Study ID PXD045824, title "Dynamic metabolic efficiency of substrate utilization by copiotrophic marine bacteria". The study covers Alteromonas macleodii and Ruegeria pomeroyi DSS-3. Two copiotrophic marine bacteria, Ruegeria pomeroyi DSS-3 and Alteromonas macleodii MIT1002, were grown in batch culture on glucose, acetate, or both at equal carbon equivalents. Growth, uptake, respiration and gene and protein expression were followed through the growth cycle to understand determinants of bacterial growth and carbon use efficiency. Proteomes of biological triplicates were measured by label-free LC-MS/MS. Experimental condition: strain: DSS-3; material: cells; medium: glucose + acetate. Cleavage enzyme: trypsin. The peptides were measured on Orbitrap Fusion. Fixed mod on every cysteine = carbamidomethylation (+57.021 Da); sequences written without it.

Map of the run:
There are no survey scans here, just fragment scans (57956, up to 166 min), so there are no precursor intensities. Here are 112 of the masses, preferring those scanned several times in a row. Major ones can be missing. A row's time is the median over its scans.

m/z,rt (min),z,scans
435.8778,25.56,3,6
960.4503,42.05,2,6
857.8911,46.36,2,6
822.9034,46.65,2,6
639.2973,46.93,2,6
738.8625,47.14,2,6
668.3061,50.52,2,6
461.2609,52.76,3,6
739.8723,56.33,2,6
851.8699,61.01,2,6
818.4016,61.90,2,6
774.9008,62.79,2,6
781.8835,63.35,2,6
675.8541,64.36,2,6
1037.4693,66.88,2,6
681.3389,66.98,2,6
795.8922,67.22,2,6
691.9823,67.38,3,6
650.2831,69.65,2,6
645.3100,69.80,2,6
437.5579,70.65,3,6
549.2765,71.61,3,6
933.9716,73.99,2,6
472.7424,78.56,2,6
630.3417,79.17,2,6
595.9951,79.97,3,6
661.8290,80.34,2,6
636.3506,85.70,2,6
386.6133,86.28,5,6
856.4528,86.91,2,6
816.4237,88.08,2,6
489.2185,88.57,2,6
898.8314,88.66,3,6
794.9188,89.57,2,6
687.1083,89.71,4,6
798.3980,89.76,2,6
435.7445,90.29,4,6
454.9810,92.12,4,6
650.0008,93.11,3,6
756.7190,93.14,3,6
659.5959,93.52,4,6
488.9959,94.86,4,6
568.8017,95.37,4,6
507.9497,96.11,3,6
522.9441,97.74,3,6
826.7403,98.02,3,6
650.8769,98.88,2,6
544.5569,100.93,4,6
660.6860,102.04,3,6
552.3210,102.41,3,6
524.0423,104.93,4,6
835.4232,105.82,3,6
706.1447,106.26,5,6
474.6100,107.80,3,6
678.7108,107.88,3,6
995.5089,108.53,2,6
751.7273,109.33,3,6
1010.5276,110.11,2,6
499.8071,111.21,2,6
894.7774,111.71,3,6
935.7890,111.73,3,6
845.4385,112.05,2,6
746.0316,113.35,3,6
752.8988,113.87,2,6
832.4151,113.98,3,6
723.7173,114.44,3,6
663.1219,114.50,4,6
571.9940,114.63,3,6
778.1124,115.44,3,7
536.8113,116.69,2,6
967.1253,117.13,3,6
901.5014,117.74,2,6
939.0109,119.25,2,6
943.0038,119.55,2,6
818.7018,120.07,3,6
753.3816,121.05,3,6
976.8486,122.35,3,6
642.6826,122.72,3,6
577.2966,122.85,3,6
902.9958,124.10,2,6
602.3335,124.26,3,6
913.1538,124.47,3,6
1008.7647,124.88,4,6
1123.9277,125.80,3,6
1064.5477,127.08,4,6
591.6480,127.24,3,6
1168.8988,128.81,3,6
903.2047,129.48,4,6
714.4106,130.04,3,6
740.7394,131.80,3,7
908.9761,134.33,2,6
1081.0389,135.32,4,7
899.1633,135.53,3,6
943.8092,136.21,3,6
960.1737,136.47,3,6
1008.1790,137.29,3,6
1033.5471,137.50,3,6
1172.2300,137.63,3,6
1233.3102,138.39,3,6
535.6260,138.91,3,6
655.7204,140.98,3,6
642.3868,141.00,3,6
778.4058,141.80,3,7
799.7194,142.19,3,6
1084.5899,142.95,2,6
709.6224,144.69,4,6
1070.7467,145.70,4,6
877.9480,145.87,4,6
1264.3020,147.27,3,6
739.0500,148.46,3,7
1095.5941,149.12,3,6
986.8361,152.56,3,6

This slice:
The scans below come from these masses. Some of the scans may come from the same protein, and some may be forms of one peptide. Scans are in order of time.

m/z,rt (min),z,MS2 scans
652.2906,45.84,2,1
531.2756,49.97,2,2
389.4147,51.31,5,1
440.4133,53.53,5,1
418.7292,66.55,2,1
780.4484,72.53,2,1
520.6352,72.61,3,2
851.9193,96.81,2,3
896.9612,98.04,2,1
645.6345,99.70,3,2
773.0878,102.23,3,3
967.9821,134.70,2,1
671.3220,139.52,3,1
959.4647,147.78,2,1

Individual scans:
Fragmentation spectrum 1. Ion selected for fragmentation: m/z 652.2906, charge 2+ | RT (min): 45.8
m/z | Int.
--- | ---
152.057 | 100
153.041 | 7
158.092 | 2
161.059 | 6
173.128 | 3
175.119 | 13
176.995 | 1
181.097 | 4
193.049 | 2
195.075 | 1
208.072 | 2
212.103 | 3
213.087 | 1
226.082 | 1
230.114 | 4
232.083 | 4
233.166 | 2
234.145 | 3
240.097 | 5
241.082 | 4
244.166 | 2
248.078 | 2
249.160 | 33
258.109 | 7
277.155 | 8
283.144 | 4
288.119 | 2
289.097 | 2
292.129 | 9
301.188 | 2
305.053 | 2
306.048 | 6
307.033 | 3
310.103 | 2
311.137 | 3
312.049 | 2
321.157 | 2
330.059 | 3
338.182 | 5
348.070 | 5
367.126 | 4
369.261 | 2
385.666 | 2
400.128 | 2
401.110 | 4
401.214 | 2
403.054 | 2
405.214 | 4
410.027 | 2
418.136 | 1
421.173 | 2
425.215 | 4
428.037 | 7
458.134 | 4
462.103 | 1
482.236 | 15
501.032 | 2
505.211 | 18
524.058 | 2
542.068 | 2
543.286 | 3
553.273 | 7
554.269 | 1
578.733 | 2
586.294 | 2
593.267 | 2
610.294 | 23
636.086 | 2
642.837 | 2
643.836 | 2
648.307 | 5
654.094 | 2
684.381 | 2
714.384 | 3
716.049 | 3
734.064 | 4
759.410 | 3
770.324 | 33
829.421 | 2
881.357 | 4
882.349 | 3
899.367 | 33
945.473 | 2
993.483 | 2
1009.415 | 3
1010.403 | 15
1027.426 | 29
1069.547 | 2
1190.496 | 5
What each peak is: {"y1": 175.119, "y2": 338.182, "y3": 425.215, "y4": 482.236, "y5": 553.273, "y6": 610.294, "y7": 770.324, "y7²⁺": 385.666, "y8": 899.367, "y9": 1027.426, "y10": 1190.496, "b2": 277.155, "b3": 405.214, "y1-NH3": 158.092, "y2-NH3": 321.157, "y6-NH3": 593.267, "y8-H2O": 881.357, "y9-H2O": 1009.415, "y9-NH3": 1010.403, "y9-H2O²⁺": 505.211, "a2": 249.160, "internal QE-CO": 230.114, "internal QE-H2O": 240.097, "internal QE": 258.109, "internal CGA": 289.097, "internal YQ": 292.129, "internal QEC-H2O": 400.128, "internal QEC": 418.136, "internal YQE": 421.173}
Proposed peptide: LYQECGAGSYR, 99%
Source protein: Glutamine--fructose-6-phosphate aminotransferase [isomerizing] (glmS, Q5LL87)

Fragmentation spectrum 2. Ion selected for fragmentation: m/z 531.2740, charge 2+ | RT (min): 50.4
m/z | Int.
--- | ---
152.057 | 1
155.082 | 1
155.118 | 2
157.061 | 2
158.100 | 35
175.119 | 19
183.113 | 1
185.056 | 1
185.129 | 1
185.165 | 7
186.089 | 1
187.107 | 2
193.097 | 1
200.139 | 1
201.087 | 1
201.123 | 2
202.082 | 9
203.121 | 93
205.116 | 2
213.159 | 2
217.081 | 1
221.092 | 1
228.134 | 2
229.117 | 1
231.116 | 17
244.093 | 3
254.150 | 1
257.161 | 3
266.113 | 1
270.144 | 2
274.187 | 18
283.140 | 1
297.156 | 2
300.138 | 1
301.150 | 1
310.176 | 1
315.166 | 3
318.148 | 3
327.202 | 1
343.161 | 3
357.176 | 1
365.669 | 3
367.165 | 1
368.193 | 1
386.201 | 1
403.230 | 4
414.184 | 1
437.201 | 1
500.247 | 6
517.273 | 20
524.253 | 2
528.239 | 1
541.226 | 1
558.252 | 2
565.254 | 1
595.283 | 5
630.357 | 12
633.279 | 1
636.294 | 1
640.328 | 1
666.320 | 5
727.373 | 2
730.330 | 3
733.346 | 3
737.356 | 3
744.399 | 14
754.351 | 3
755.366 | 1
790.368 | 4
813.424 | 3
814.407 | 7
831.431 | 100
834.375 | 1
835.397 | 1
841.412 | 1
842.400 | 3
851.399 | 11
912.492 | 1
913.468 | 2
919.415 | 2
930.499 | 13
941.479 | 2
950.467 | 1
What each peak is: {"y1": 175.119, "y2": 274.187, "y3": 403.230, "y4": 517.273, "y5": 630.357, "y6": 744.399, "y7": 831.431, "y8": 930.499, "b2": 231.116, "b3": 318.148, "y2-NH3": 257.161, "y3-NH3": 386.201, "y4-NH3": 500.247, "y6-NH3": 727.373, "y7-H2O": 813.424, "y7-NH3": 814.407, "y8-H2O": 912.492, "y8-NH3": 913.468, "b3-H2O": 300.138, "b4-H2O": 414.184, "a2": 203.121, "internal VS": 187.107, "internal NI-CO": 200.139, "internal EV-CO": 201.123, "internal SN": 202.082, "internal NI": 228.134, "internal EV": 229.117, "internal NE": 244.093, "internal VSN-H2O": 283.140, "internal SNI-H2O": 297.156, "internal VSN": 301.150, "internal SNI": 315.166, "internal NEV": 343.161, "internal INE": 357.176}
Proposed peptide: MVSNINEVR, 99%
Source protein: Glutamine--fructose-6-phosphate aminotransferase [isomerizing] (glmS, Q5LL87)

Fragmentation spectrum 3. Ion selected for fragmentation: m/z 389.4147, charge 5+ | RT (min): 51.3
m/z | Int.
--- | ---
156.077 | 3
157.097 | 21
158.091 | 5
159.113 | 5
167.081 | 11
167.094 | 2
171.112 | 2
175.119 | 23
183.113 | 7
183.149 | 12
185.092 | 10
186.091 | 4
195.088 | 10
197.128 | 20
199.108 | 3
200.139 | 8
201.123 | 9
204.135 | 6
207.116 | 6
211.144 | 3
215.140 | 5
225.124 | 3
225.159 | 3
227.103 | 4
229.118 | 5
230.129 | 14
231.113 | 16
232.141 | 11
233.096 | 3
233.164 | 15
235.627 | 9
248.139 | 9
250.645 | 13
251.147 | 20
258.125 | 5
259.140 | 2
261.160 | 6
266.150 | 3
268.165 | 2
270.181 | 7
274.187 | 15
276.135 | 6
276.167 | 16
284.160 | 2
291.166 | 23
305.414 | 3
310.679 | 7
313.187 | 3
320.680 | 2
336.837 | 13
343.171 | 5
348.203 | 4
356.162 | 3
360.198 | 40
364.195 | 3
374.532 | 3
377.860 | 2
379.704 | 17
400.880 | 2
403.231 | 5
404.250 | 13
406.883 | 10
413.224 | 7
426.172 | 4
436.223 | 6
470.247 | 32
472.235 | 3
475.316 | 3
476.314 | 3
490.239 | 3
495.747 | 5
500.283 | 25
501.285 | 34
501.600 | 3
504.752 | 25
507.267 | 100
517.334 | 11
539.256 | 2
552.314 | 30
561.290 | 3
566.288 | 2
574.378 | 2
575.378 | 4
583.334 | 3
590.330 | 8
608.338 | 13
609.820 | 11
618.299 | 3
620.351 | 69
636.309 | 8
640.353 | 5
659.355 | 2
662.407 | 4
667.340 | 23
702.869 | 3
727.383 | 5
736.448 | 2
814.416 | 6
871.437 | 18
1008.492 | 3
What each peak is: {"y1": 175.119, "y2": 276.167, "y3": 413.224, "y3²⁺": 207.116, "y4": 470.247, "y4²⁺": 235.627, "y5": 583.334, "y6": 640.353, "y6²⁺": 320.680, "y7": 727.383, "y7²⁺": 364.195, "y8": 814.416, "y9": 871.437, "y9²⁺": 436.223, "y10": 1008.492, "y10²⁺": 504.752, "y10³⁺": 336.837, "y11²⁺": 561.290, "y11³⁺": 374.532, "y12²⁺": 609.820, "y12³⁺": 406.883, "y13²⁺": 659.355, "y14²⁺": 702.869, "y1-NH3": 158.091, "y2-NH3": 259.140, "y10-H2O²⁺": 495.747, "b2-H2O": 225.124, "b5-H2O²⁺": 261.160, "b6-H2O": 608.338, "a2": 215.140, "internal PSV-H2O": 266.150, "internal PSV": 284.160, "internal KPS": 313.187, "internal PLH": 348.203}
Proposed peptide: ELAKPSVPLHGSSGIGHTR, 99%
Source protein: Glutamine--fructose-6-phosphate aminotransferase [isomerizing] (glmS, Q5LL87)
Likely also present: GVIFQGR, 2+, precursor 388.72. Ions: b2 157.097, y2 232.141, b3 270.181, y3 360.198, y4 507.267, y5 620.351

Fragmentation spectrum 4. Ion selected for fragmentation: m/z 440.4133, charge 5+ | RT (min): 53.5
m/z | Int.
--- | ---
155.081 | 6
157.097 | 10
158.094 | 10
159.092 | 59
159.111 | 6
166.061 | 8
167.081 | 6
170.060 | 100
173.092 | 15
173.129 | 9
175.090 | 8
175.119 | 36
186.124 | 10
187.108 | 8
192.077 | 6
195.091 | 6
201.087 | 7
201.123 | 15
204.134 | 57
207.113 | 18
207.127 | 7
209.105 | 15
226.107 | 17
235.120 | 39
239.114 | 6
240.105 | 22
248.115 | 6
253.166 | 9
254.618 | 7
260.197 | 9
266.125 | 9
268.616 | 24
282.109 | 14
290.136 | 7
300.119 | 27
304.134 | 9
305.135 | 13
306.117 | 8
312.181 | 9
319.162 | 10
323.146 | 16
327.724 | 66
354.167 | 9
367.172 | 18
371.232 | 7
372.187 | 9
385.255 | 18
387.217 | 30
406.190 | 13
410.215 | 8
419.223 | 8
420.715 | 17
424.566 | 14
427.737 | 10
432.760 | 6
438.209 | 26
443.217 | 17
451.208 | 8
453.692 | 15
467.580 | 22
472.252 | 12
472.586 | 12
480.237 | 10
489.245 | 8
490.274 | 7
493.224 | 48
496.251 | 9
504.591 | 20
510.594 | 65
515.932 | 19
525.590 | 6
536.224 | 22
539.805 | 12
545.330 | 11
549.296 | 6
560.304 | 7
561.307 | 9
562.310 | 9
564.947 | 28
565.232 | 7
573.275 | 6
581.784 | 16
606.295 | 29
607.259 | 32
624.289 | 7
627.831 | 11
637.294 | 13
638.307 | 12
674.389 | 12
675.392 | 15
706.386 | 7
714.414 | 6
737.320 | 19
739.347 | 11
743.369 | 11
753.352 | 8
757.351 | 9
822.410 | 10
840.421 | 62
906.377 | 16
What each peak is: {"y2": 204.134, "y3": 319.162, "y4": 406.190, "y5": 493.224, "y7": 743.369, "y7²⁺": 372.187, "y8": 840.421, "y8²⁺": 420.715, "y9²⁺": 489.245, "y11²⁺": 581.784, "y15³⁺": 525.590, "b6": 624.289, "y2-H2O": 186.124, "y2-NH3": 187.108, "y8-H2O": 822.410, "y9-H2O²⁺": 480.237, "y11-NH3²⁺": 573.275, "internal HGA": 266.125, "internal PSD-H2O": 282.109, "internal PSD": 300.119, "internal NAH": 323.146, "internal ATHG": 367.172, "internal AHPH": 443.217, "internal PHLSSD": 637.294, "W immonium": 159.092}
Proposed peptide: WATHGAPSDINAHPHLSSDGK, 99%
Source protein: Glutamine--fructose-6-phosphate aminotransferase [isomerizing] (glmS, Q5LL87)

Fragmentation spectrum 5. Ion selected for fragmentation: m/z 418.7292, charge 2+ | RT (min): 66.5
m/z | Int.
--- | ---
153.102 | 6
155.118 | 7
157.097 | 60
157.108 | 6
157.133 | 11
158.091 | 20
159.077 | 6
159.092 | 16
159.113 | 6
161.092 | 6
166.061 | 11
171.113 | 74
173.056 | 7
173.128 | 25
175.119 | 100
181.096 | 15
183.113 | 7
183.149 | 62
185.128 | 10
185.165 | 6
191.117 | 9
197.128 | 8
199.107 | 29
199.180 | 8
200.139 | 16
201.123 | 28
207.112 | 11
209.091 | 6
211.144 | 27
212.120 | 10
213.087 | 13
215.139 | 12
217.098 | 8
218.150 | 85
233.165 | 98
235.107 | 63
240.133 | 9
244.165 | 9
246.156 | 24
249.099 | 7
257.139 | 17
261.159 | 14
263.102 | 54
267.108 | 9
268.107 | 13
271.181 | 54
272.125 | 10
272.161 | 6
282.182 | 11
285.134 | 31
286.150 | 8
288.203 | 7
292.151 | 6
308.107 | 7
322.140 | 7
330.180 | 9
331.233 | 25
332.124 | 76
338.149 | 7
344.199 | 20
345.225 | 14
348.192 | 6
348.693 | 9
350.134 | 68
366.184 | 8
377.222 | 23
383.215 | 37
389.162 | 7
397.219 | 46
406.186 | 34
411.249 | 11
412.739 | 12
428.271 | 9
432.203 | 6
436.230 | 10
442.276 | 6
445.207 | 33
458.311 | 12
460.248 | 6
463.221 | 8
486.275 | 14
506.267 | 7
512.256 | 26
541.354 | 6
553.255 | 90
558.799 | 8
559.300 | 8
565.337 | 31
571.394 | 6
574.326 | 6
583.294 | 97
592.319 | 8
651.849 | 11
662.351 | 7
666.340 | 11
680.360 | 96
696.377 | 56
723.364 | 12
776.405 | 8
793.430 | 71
What each peak is: {"y2": 218.150, "y3": 331.233, "y5": 565.337, "y6": 680.360, "b2": 157.097, "b3": 272.125, "y2-H2O": 200.139, "y2-NH3": 201.123, "y6-H2O": 662.351}
Proposed peptide: GVDFSIAK, 95%
Source protein: Glutamine--fructose-6-phosphate aminotransferase [isomerizing] (glmS, Q5LL87)

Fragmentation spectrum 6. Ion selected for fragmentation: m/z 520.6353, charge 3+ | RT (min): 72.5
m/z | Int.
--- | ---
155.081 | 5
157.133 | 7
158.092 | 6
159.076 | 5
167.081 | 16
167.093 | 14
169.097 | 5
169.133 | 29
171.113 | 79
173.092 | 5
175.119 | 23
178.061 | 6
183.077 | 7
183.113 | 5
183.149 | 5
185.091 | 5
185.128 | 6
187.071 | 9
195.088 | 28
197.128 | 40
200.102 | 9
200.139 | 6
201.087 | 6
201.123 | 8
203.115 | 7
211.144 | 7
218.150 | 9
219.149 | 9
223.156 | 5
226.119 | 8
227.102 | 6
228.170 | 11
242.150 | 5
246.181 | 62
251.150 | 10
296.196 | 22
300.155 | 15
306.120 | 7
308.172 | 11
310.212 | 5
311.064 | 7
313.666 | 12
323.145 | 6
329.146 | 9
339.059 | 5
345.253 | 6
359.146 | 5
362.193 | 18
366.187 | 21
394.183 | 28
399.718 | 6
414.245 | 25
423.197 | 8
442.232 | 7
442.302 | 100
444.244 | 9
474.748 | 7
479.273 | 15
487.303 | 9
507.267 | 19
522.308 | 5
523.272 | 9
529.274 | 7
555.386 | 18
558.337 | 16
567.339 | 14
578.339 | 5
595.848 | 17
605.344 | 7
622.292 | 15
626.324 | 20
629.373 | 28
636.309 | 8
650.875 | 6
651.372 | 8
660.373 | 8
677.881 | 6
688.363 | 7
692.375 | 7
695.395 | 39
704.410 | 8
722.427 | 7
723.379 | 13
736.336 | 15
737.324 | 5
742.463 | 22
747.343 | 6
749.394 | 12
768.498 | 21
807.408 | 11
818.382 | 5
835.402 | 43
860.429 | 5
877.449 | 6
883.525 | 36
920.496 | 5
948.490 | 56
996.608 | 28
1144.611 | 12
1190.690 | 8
What each peak is: {"y2": 246.181, "y3": 345.253, "y4": 442.302, "y5": 555.386, "y8": 768.498, "y9": 883.525, "y10": 996.608, "y11²⁺": 567.339, "y12": 1190.690, "y12²⁺": 595.848, "y14²⁺": 695.395, "b2": 171.113, "b3": 242.150, "y2-H2O": 228.170, "y11-H2O²⁺": 558.337, "y13-H2O²⁺": 650.875, "internal PVV": 296.196, "internal GHL": 308.172, "internal VLP": 310.212, "internal QGH": 323.145, "internal DGGV": 329.146, "internal AQGH": 394.183, "internal GHLD": 423.197, "y13-H2O²⁺ 13C": 651.372}
Proposed peptide: AVAQGHLDGGVLPVVK, 99%
Source protein: beta-N-acetylhexosaminidase (SPO2502, Q5LQI8)

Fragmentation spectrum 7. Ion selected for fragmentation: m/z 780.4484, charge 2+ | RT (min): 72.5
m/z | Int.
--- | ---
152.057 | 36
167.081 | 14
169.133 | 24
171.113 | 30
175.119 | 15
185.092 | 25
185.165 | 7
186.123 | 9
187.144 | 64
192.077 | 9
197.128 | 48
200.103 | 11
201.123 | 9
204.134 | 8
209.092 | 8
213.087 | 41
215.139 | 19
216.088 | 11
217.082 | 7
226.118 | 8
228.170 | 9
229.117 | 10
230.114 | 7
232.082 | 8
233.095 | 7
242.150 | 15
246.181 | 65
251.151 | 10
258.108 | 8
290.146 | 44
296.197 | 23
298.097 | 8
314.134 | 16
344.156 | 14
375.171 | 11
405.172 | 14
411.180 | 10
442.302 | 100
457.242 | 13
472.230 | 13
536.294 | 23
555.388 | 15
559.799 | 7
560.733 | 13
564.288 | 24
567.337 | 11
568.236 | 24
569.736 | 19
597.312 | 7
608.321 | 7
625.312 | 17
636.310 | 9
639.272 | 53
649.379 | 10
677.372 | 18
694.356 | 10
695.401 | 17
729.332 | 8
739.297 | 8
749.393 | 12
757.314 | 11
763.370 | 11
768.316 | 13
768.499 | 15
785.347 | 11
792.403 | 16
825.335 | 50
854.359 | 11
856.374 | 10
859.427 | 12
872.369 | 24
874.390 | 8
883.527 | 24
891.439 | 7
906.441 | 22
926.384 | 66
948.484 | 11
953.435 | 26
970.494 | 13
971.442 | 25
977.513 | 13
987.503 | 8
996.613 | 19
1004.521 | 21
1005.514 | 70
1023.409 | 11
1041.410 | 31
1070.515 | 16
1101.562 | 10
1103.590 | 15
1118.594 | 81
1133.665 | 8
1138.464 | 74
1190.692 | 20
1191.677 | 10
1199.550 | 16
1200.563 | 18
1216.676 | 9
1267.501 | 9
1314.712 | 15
The same neutral mass as scan 6, at another charge and at about the same time. The peaks in common include that scan's y4, y5, y8, y9, y10, y11²⁺, y12 and y14²⁺.
What each peak is: {"y2": 246.181, "y4": 442.302, "y5": 555.388, "y8": 768.499, "y9": 883.527, "y10": 996.613, "y11": 1133.665, "y11²⁺": 567.337, "y12": 1190.692, "y14²⁺": 695.401, "b2": 171.113, "b3": 242.150, "b6": 564.288, "b7": 677.372, "b8": 792.403, "b10": 906.441, "b11": 1005.514, "b12": 1118.594, "b12²⁺": 559.799, "b13²⁺": 608.321, "b14": 1314.712, "y2-H2O": 228.170, "b11-H2O": 987.503, "b12-NH3": 1101.562, "a6": 536.294, "a7": 649.379, "a11": 977.513, "internal PVV": 296.197}
Proposed peptide: AVAQGHLDGGVLPVVK, 99%
Source protein: beta-N-acetylhexosaminidase (SPO2502, Q5LQI8)

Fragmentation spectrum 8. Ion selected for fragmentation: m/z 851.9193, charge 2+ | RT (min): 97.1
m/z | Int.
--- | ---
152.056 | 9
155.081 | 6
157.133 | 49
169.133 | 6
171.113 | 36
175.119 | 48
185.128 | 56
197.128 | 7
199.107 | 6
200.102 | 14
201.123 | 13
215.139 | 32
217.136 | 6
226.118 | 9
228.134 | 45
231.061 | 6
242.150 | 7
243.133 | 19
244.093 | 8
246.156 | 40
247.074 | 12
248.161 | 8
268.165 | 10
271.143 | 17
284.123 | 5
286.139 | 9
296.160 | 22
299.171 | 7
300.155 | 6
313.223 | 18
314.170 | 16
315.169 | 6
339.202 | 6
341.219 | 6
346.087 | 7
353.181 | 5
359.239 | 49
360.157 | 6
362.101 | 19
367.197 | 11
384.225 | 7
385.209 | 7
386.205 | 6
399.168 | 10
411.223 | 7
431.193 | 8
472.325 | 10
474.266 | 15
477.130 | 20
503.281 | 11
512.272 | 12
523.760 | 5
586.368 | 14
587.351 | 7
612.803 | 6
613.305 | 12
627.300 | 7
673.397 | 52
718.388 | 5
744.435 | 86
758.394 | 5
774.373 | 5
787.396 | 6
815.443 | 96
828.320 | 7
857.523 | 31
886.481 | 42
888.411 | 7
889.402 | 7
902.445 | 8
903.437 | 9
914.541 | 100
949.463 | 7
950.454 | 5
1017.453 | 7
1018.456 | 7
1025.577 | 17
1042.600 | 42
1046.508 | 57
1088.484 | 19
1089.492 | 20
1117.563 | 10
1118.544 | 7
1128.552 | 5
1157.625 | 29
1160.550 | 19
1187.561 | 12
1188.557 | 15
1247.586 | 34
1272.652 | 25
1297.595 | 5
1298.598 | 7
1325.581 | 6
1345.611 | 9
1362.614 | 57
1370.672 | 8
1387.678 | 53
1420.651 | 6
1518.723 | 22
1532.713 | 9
What each peak is: {"y1": 175.119, "y2": 246.156, "y3": 359.239, "y4": 474.266, "y5": 587.351, "y6": 718.388, "y7": 815.443, "y8": 886.481, "y9": 1046.508, "y9²⁺": 523.760, "y10": 1160.550, "y11": 1247.586, "y12": 1362.614, "y14": 1532.713, "b2": 171.113, "b3": 228.134, "b4": 341.219, "a4": 313.223, "internal GID": 286.139, "internal DLA": 300.155, "internal MLD": 360.157, "internal VGID": 385.209}
Proposed peptide: AVGIDSNCAPMLDLAR, 99%
Source protein: beta-N-acetylhexosaminidase (SPO2502, Q5LQI8)
Likely also present: ALMDDDQGLASNLIAR, 2+, precursor 851.92. Ions: b2 185.128, b4 431.193, y4 472.325, y5 586.368, y6 673.397, y7 744.435, y8 857.523, y9 914.541, y10 1042.600, y11 1157.625, y12 1272.652, y13 1387.678, y14 1518.723

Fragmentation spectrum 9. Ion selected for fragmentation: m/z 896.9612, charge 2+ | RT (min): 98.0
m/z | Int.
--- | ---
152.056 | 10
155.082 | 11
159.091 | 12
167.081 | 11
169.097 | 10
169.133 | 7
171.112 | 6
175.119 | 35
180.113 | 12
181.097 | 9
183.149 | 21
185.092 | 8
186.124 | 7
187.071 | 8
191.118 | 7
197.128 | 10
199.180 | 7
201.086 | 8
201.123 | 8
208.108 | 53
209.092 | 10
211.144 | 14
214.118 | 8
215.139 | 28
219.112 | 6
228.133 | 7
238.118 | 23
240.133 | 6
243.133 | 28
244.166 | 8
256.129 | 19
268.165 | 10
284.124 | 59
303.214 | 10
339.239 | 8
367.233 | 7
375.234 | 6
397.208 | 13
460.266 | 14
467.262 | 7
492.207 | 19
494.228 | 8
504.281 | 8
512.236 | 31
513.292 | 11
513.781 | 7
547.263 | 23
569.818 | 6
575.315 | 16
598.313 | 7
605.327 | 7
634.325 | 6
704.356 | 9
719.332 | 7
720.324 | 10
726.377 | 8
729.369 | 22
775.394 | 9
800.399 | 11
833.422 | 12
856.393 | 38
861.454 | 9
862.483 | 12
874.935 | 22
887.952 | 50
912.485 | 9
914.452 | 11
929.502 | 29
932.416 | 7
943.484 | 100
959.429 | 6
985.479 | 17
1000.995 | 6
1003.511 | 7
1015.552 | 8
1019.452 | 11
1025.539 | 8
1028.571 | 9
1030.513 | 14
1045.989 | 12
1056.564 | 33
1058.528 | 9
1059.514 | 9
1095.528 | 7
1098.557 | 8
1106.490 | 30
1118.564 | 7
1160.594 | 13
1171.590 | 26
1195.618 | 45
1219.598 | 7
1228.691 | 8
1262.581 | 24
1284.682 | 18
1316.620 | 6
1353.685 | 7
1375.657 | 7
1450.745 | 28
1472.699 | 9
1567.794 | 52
What each peak is: {"y1": 175.119, "y3": 375.234, "y4": 504.281, "y5": 575.315, "y6": 704.356, "y7": 775.394, "y9": 943.484, "y10": 1056.564, "y11": 1171.590, "y12": 1284.682, "y15": 1567.794, "y12-NH3²⁺": 634.325, "b2-H2O": 208.108, "b2-NH3": 209.092, "b5-NH3": 492.207, "b7-H2O": 719.332, "b7-NH3": 720.324, "precursor-H2O²⁺": 887.952, "internal PAA": 240.133, "internal PGE": 284.124, "internal PGEL": 397.208, "internal PGELD": 512.236}
Proposed peptide: QPPGELDIPAAEAELSR, 99%
Source protein: beta-N-acetylhexosaminidase (SPO2502, Q5LQI8)
Likely also present: EIVPSAPIANAPGDVWR, 2+, precursor 896.47. Ions: b2 243.133, y3 460.266, y6 729.369, y7 800.399, y8 914.452, y9 985.479, y11 1195.618, y13 1353.685, y14 1450.745

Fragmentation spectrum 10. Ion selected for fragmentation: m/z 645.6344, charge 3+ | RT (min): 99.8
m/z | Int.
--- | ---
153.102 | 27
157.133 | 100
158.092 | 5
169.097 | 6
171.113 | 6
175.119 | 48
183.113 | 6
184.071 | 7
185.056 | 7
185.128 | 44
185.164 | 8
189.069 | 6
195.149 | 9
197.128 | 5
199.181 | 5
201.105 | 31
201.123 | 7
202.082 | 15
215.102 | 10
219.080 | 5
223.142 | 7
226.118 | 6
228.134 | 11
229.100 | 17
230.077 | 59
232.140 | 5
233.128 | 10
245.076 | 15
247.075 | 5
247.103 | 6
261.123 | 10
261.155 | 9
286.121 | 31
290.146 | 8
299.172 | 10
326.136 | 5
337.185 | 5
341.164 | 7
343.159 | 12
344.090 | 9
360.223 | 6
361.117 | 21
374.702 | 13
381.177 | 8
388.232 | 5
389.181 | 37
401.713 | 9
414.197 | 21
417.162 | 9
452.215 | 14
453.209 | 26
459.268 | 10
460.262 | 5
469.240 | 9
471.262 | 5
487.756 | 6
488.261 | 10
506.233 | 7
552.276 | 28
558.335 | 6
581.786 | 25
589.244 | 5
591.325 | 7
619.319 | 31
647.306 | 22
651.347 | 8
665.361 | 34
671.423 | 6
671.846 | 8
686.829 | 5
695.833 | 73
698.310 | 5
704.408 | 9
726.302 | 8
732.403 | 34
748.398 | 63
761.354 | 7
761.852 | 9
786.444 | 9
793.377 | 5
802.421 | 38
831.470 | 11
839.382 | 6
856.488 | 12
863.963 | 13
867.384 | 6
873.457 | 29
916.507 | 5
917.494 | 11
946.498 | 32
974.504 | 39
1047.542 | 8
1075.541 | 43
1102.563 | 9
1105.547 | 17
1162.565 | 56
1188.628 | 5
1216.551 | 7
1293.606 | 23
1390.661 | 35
What each peak is: {"y1": 175.119, "y2": 290.146, "y3": 453.209, "y4": 552.276, "y5": 665.361, "y6": 802.421, "y6²⁺": 401.713, "y7": 873.457, "y8": 974.504, "y8²⁺": 487.756, "y9": 1105.547, "y10": 1162.565, "y10²⁺": 581.786, "y11": 1293.606, "y11²⁺": 647.306, "y12": 1390.661, "y12²⁺": 695.833, "y13²⁺": 761.354, "b2": 185.128, "b3": 299.172, "b4": 414.197, "y1-NH3": 158.092, "y12-H2O²⁺": 686.829, "a2": 157.133, "internal MG": 189.069, "internal MP-CO": 201.105, "internal ND-CO": 202.082, "internal DM-CO": 219.080, "internal LN": 228.134, "internal MP": 229.100, "internal ND": 230.077, "internal DM": 247.075, "internal PMG": 286.121, "internal LND": 343.159, "internal NDM": 361.117, "internal MPMG": 417.162, "internal PMGMTA": 589.244, "y13²⁺ 13C": 761.852}
Proposed peptide: ALNDMPMGMTAHLVYDR, 99%
Source protein: beta-N-acetylhexosaminidase (SPO2502, Q5LQI8)

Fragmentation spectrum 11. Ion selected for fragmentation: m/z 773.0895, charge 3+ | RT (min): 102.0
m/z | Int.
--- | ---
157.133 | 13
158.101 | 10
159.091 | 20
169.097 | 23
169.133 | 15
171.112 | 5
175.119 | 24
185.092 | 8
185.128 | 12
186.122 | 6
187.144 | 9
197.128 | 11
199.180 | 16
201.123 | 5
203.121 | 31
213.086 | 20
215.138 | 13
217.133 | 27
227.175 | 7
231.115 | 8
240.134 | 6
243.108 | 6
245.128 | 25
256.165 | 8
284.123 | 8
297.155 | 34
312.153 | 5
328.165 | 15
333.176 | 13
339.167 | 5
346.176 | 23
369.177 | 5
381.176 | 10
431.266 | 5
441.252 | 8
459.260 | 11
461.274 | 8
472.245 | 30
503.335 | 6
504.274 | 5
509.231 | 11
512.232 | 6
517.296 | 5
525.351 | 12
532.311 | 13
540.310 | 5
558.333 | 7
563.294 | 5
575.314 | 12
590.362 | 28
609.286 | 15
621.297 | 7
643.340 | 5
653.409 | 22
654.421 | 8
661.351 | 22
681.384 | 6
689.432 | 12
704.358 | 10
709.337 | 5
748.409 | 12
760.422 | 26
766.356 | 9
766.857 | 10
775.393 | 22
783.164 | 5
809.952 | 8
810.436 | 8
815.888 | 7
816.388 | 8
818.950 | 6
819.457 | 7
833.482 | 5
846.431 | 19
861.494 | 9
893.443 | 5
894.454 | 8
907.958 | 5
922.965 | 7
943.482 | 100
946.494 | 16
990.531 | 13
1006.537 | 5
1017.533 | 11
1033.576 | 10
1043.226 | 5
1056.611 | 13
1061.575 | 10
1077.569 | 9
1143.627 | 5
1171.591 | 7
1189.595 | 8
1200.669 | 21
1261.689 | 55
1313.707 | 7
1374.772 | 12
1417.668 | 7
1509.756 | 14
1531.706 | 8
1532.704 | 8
Relative to scan 9, this peptide measures about 524.34 Da heavier. Shared peaks include scan 9's y1, y4, y5, y6, y7, y9 and y11.
What each peak is: {"y1": 175.119, "y4": 504.274, "y5": 575.314, "y6": 704.358, "y7": 775.393, "y8": 846.431, "y9": 943.482, "y9²⁺": 472.245, "y11": 1171.591, "b2": 185.128, "b3": 256.165, "b5": 525.351, "b6": 653.409, "b10": 1033.576, "b10²⁺": 517.296, "b12": 1261.689, "b13": 1374.772, "a2": 157.133, "internal PAA": 240.134, "internal PGE": 284.123, "internal PAAE": 369.177, "internal PPGE": 381.176, "internal PGELD": 512.232, "internal PPGELD": 609.286}
Proposed peptide: ALALRQPPGELDIPAAEAELSR, 99%
Source protein: beta-N-acetylhexosaminidase (SPO2502, Q5LQI8)
Likely also present: MVPFTIVNGGNGDAWVEAKGEK, 3+, precursor 773.72. Ions: b2 231.115, y3 333.176, y4 461.274, y5 532.311, y6 661.351, y7 760.422, y8 946.494, y9 1017.533, y14 1417.668, y15 1531.706

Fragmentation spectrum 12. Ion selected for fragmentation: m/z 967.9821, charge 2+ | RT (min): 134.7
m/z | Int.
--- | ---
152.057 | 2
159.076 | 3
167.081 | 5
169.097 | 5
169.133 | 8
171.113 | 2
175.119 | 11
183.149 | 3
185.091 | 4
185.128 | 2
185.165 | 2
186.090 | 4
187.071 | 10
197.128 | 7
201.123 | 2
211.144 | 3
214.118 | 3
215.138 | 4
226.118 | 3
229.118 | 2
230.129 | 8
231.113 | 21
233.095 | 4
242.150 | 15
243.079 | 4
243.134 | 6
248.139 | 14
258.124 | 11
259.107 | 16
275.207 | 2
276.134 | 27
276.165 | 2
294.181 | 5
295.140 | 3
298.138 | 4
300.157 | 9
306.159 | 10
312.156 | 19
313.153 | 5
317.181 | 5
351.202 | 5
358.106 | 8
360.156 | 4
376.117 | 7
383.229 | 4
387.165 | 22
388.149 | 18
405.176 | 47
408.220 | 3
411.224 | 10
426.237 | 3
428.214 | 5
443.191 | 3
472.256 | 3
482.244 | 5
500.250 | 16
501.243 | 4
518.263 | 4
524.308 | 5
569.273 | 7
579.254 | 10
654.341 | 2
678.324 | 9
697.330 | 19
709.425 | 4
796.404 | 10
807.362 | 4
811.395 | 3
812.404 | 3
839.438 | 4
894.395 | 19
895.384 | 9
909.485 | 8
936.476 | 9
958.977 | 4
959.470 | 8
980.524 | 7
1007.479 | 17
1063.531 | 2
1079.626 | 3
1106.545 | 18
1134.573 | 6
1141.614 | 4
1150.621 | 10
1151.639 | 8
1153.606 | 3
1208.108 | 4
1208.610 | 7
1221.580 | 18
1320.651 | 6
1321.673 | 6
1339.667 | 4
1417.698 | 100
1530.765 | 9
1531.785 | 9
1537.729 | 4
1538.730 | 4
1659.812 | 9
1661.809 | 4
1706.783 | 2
What each peak is: {"y1": 175.119, "y2": 306.159, "y5": 579.254, "y6": 678.324, "y7": 807.362, "y8": 894.395, "y9": 1007.479, "y10": 1106.545, "y11": 1221.580, "y12": 1320.651, "y13": 1417.698, "y14": 1530.765, "y15": 1659.812, "b2": 276.134, "b3": 405.176, "b4": 518.263, "b2-H2O": 258.124, "b2-NH3": 259.107, "b3-H2O": 387.165, "b3-NH3": 388.149, "b4-H2O": 500.250, "b4-NH3": 501.243, "b7-H2O": 811.395, "b12-NH3": 1339.667, "a2": 248.139, "precursor-H2O²⁺": 958.977, "precursor-NH3²⁺": 959.470, "internal PV-CO": 169.133, "internal LP-CO": 183.149, "internal PV": 197.128, "internal IS": 201.123, "internal LP": 211.144, "internal EL-CO": 215.138, "internal EV": 229.118, "internal EL": 243.134, "internal PVD": 312.156, "internal PVDV": 411.224, "internal PVDVI": 524.308, "b7-H2O 13C": 812.404}
Proposed peptide: QFELPVDVISEVGSEMR, 99%
Source protein: Glutamine--fructose-6-phosphate aminotransferase [isomerizing] (glmS, Q5LL87)
Likely also present: GELQPGGTIVEGTAGNTGIGLALVGASMGFK, 3+, precursor 968.17. Ions: b2 187.071, y2 294.181, b3 300.157, y3 351.202, b4 428.214, y4 482.244, y5 569.273, y7 697.330, y8 796.404, y9 909.485, y10 980.524, y12 1150.621

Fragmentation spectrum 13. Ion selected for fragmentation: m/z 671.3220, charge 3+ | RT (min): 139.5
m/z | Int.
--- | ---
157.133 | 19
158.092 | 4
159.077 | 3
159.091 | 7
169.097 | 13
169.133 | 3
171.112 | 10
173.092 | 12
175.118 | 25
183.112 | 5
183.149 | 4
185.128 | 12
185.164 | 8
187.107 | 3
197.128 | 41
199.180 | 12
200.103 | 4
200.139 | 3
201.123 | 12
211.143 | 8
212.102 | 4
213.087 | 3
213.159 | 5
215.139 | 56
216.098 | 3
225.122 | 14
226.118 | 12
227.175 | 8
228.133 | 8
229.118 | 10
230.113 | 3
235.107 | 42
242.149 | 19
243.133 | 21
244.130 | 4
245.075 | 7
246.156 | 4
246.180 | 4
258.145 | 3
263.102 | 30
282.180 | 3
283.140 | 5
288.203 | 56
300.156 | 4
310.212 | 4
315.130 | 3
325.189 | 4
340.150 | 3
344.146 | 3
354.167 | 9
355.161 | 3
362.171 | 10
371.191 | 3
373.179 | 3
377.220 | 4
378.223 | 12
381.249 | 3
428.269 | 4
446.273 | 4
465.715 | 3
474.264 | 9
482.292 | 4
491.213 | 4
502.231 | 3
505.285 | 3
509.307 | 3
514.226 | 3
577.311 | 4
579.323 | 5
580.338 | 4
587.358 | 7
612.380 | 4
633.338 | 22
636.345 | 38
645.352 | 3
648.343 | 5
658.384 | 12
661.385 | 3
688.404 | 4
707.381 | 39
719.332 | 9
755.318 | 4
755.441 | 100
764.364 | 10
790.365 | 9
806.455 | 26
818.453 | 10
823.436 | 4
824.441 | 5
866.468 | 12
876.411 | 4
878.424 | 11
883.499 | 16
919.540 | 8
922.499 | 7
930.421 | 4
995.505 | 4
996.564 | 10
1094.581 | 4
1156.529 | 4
What each peak is: none made
Proposed peptide: not identified
Some peaks fit a peptide that may have been co-isolated: TAPLVAQAGADVLVAGSAVFR, 3+, precursor 671.71. Ions: b2 173.092, y1 175.118, y5 579.323, y6 636.345, y7 707.381, y8 806.455, y9 919.540, b12 1094.581

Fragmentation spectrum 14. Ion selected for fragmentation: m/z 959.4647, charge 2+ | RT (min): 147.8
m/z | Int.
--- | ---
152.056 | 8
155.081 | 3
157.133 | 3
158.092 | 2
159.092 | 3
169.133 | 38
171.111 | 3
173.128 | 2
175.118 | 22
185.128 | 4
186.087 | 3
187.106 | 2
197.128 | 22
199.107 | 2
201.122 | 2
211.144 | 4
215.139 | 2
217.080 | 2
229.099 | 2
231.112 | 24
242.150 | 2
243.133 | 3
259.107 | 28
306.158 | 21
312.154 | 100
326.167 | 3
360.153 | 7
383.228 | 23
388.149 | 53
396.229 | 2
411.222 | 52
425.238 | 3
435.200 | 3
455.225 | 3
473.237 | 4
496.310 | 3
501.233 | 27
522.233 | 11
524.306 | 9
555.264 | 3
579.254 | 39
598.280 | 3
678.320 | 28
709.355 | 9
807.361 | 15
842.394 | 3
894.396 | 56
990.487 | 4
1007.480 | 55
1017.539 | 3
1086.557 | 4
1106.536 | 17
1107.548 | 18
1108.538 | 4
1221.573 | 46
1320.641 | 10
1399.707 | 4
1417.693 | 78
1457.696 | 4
Compared with scan 12, the neutral mass is about 17.03 Da lighter. Recurring here: that scan's y5, y6, y7, y8, y9, y11, y12 and y13. Shifted by that mass: scan 12's b2 to 259.107, b3 to 388.149, b4 to 501.233.
What each peak is: {"y1": 175.118, "y2": 306.158, "y3": 435.200, "y4": 522.233, "y5": 579.254, "y6": 678.320, "y7": 807.361, "y8": 894.396, "y9": 1007.480, "y11": 1221.573, "y12": 1320.641, "y13": 1417.693, "y13²⁺": 709.355, "b2": 259.107, "b3": 388.149, "b4": 501.233, "b5": 598.280, "y1-NH3": 158.092, "a2": 231.112, "a3": 360.153, "a4": 473.237, "internal PV-CO": 169.133, "internal IS-CO": 173.128, "internal PV": 197.128, "internal IS": 201.122, "internal LP": 211.144, "internal EL-CO": 215.139, "internal SE": 217.080, "internal EL": 243.133, "internal PVD": 312.154, "internal PVDV": 411.222, "internal LPVD": 425.238, "internal PVDVI": 524.306}
Proposed peptide: [Gln->pyro-Glu]-QFELPVDVISEVGSEMR, 99%
Source protein: Glutamine--fructose-6-phosphate aminotransferase [isomerizing] (glmS, Q5LL87)

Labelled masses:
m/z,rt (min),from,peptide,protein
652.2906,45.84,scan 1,LYQECGAGSYR,glmS
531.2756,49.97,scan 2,MVSNINEVR,glmS
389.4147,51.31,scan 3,ELAKPSVPLHGSSGIGHTR,glmS
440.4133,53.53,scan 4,WATHGAPSDINAHPHLSSDGK,glmS
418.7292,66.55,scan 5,GVDFSIAK,glmS
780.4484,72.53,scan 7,AVAQGHLDGGVLPVVK,beta-N-acetylhexosaminidase (Q5LQI8)
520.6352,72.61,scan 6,AVAQGHLDGGVLPVVK,beta-N-acetylhexosaminidase (Q5LQI8)
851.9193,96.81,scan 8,AVGIDSNCAPMLDLAR,beta-N-acetylhexosaminidase (Q5LQI8)
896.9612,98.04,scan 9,QPPGELDIPAAEAELSR,beta-N-acetylhexosaminidase (Q5LQI8)
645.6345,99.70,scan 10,ALNDMPMGMTAHLVYDR,beta-N-acetylhexosaminidase (Q5LQI8)
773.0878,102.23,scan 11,ALALRQPPGELDIPAAEAELSR,beta-N-acetylhexosaminidase (Q5LQI8)
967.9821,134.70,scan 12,QFELPVDVISEVGSEMR,glmS
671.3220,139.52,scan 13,unknown,-
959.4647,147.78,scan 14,[Gln->pyro-Glu]-QFELPVDVISEVGSEMR,glmS

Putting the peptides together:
- Scans 1, 2, 3, 4, 5, 12 and 14: 6 peptides of Glutamine--fructose-6-phosphate aminotransferase [isomerizing] (glmS, Q5LL87). These scans cover residues 57-96, 138-148, 316-332, 471-478 and 527-535 of its 607 residues.
- Scans 6, 7, 8, 9, 10 and 11: 5 peptides of beta-N-acetylhexosaminidase (SPO2502, Q5LQI8). These scans cover residues 112-127, 152-167, 203-219 and 305-326 of its 335 residues.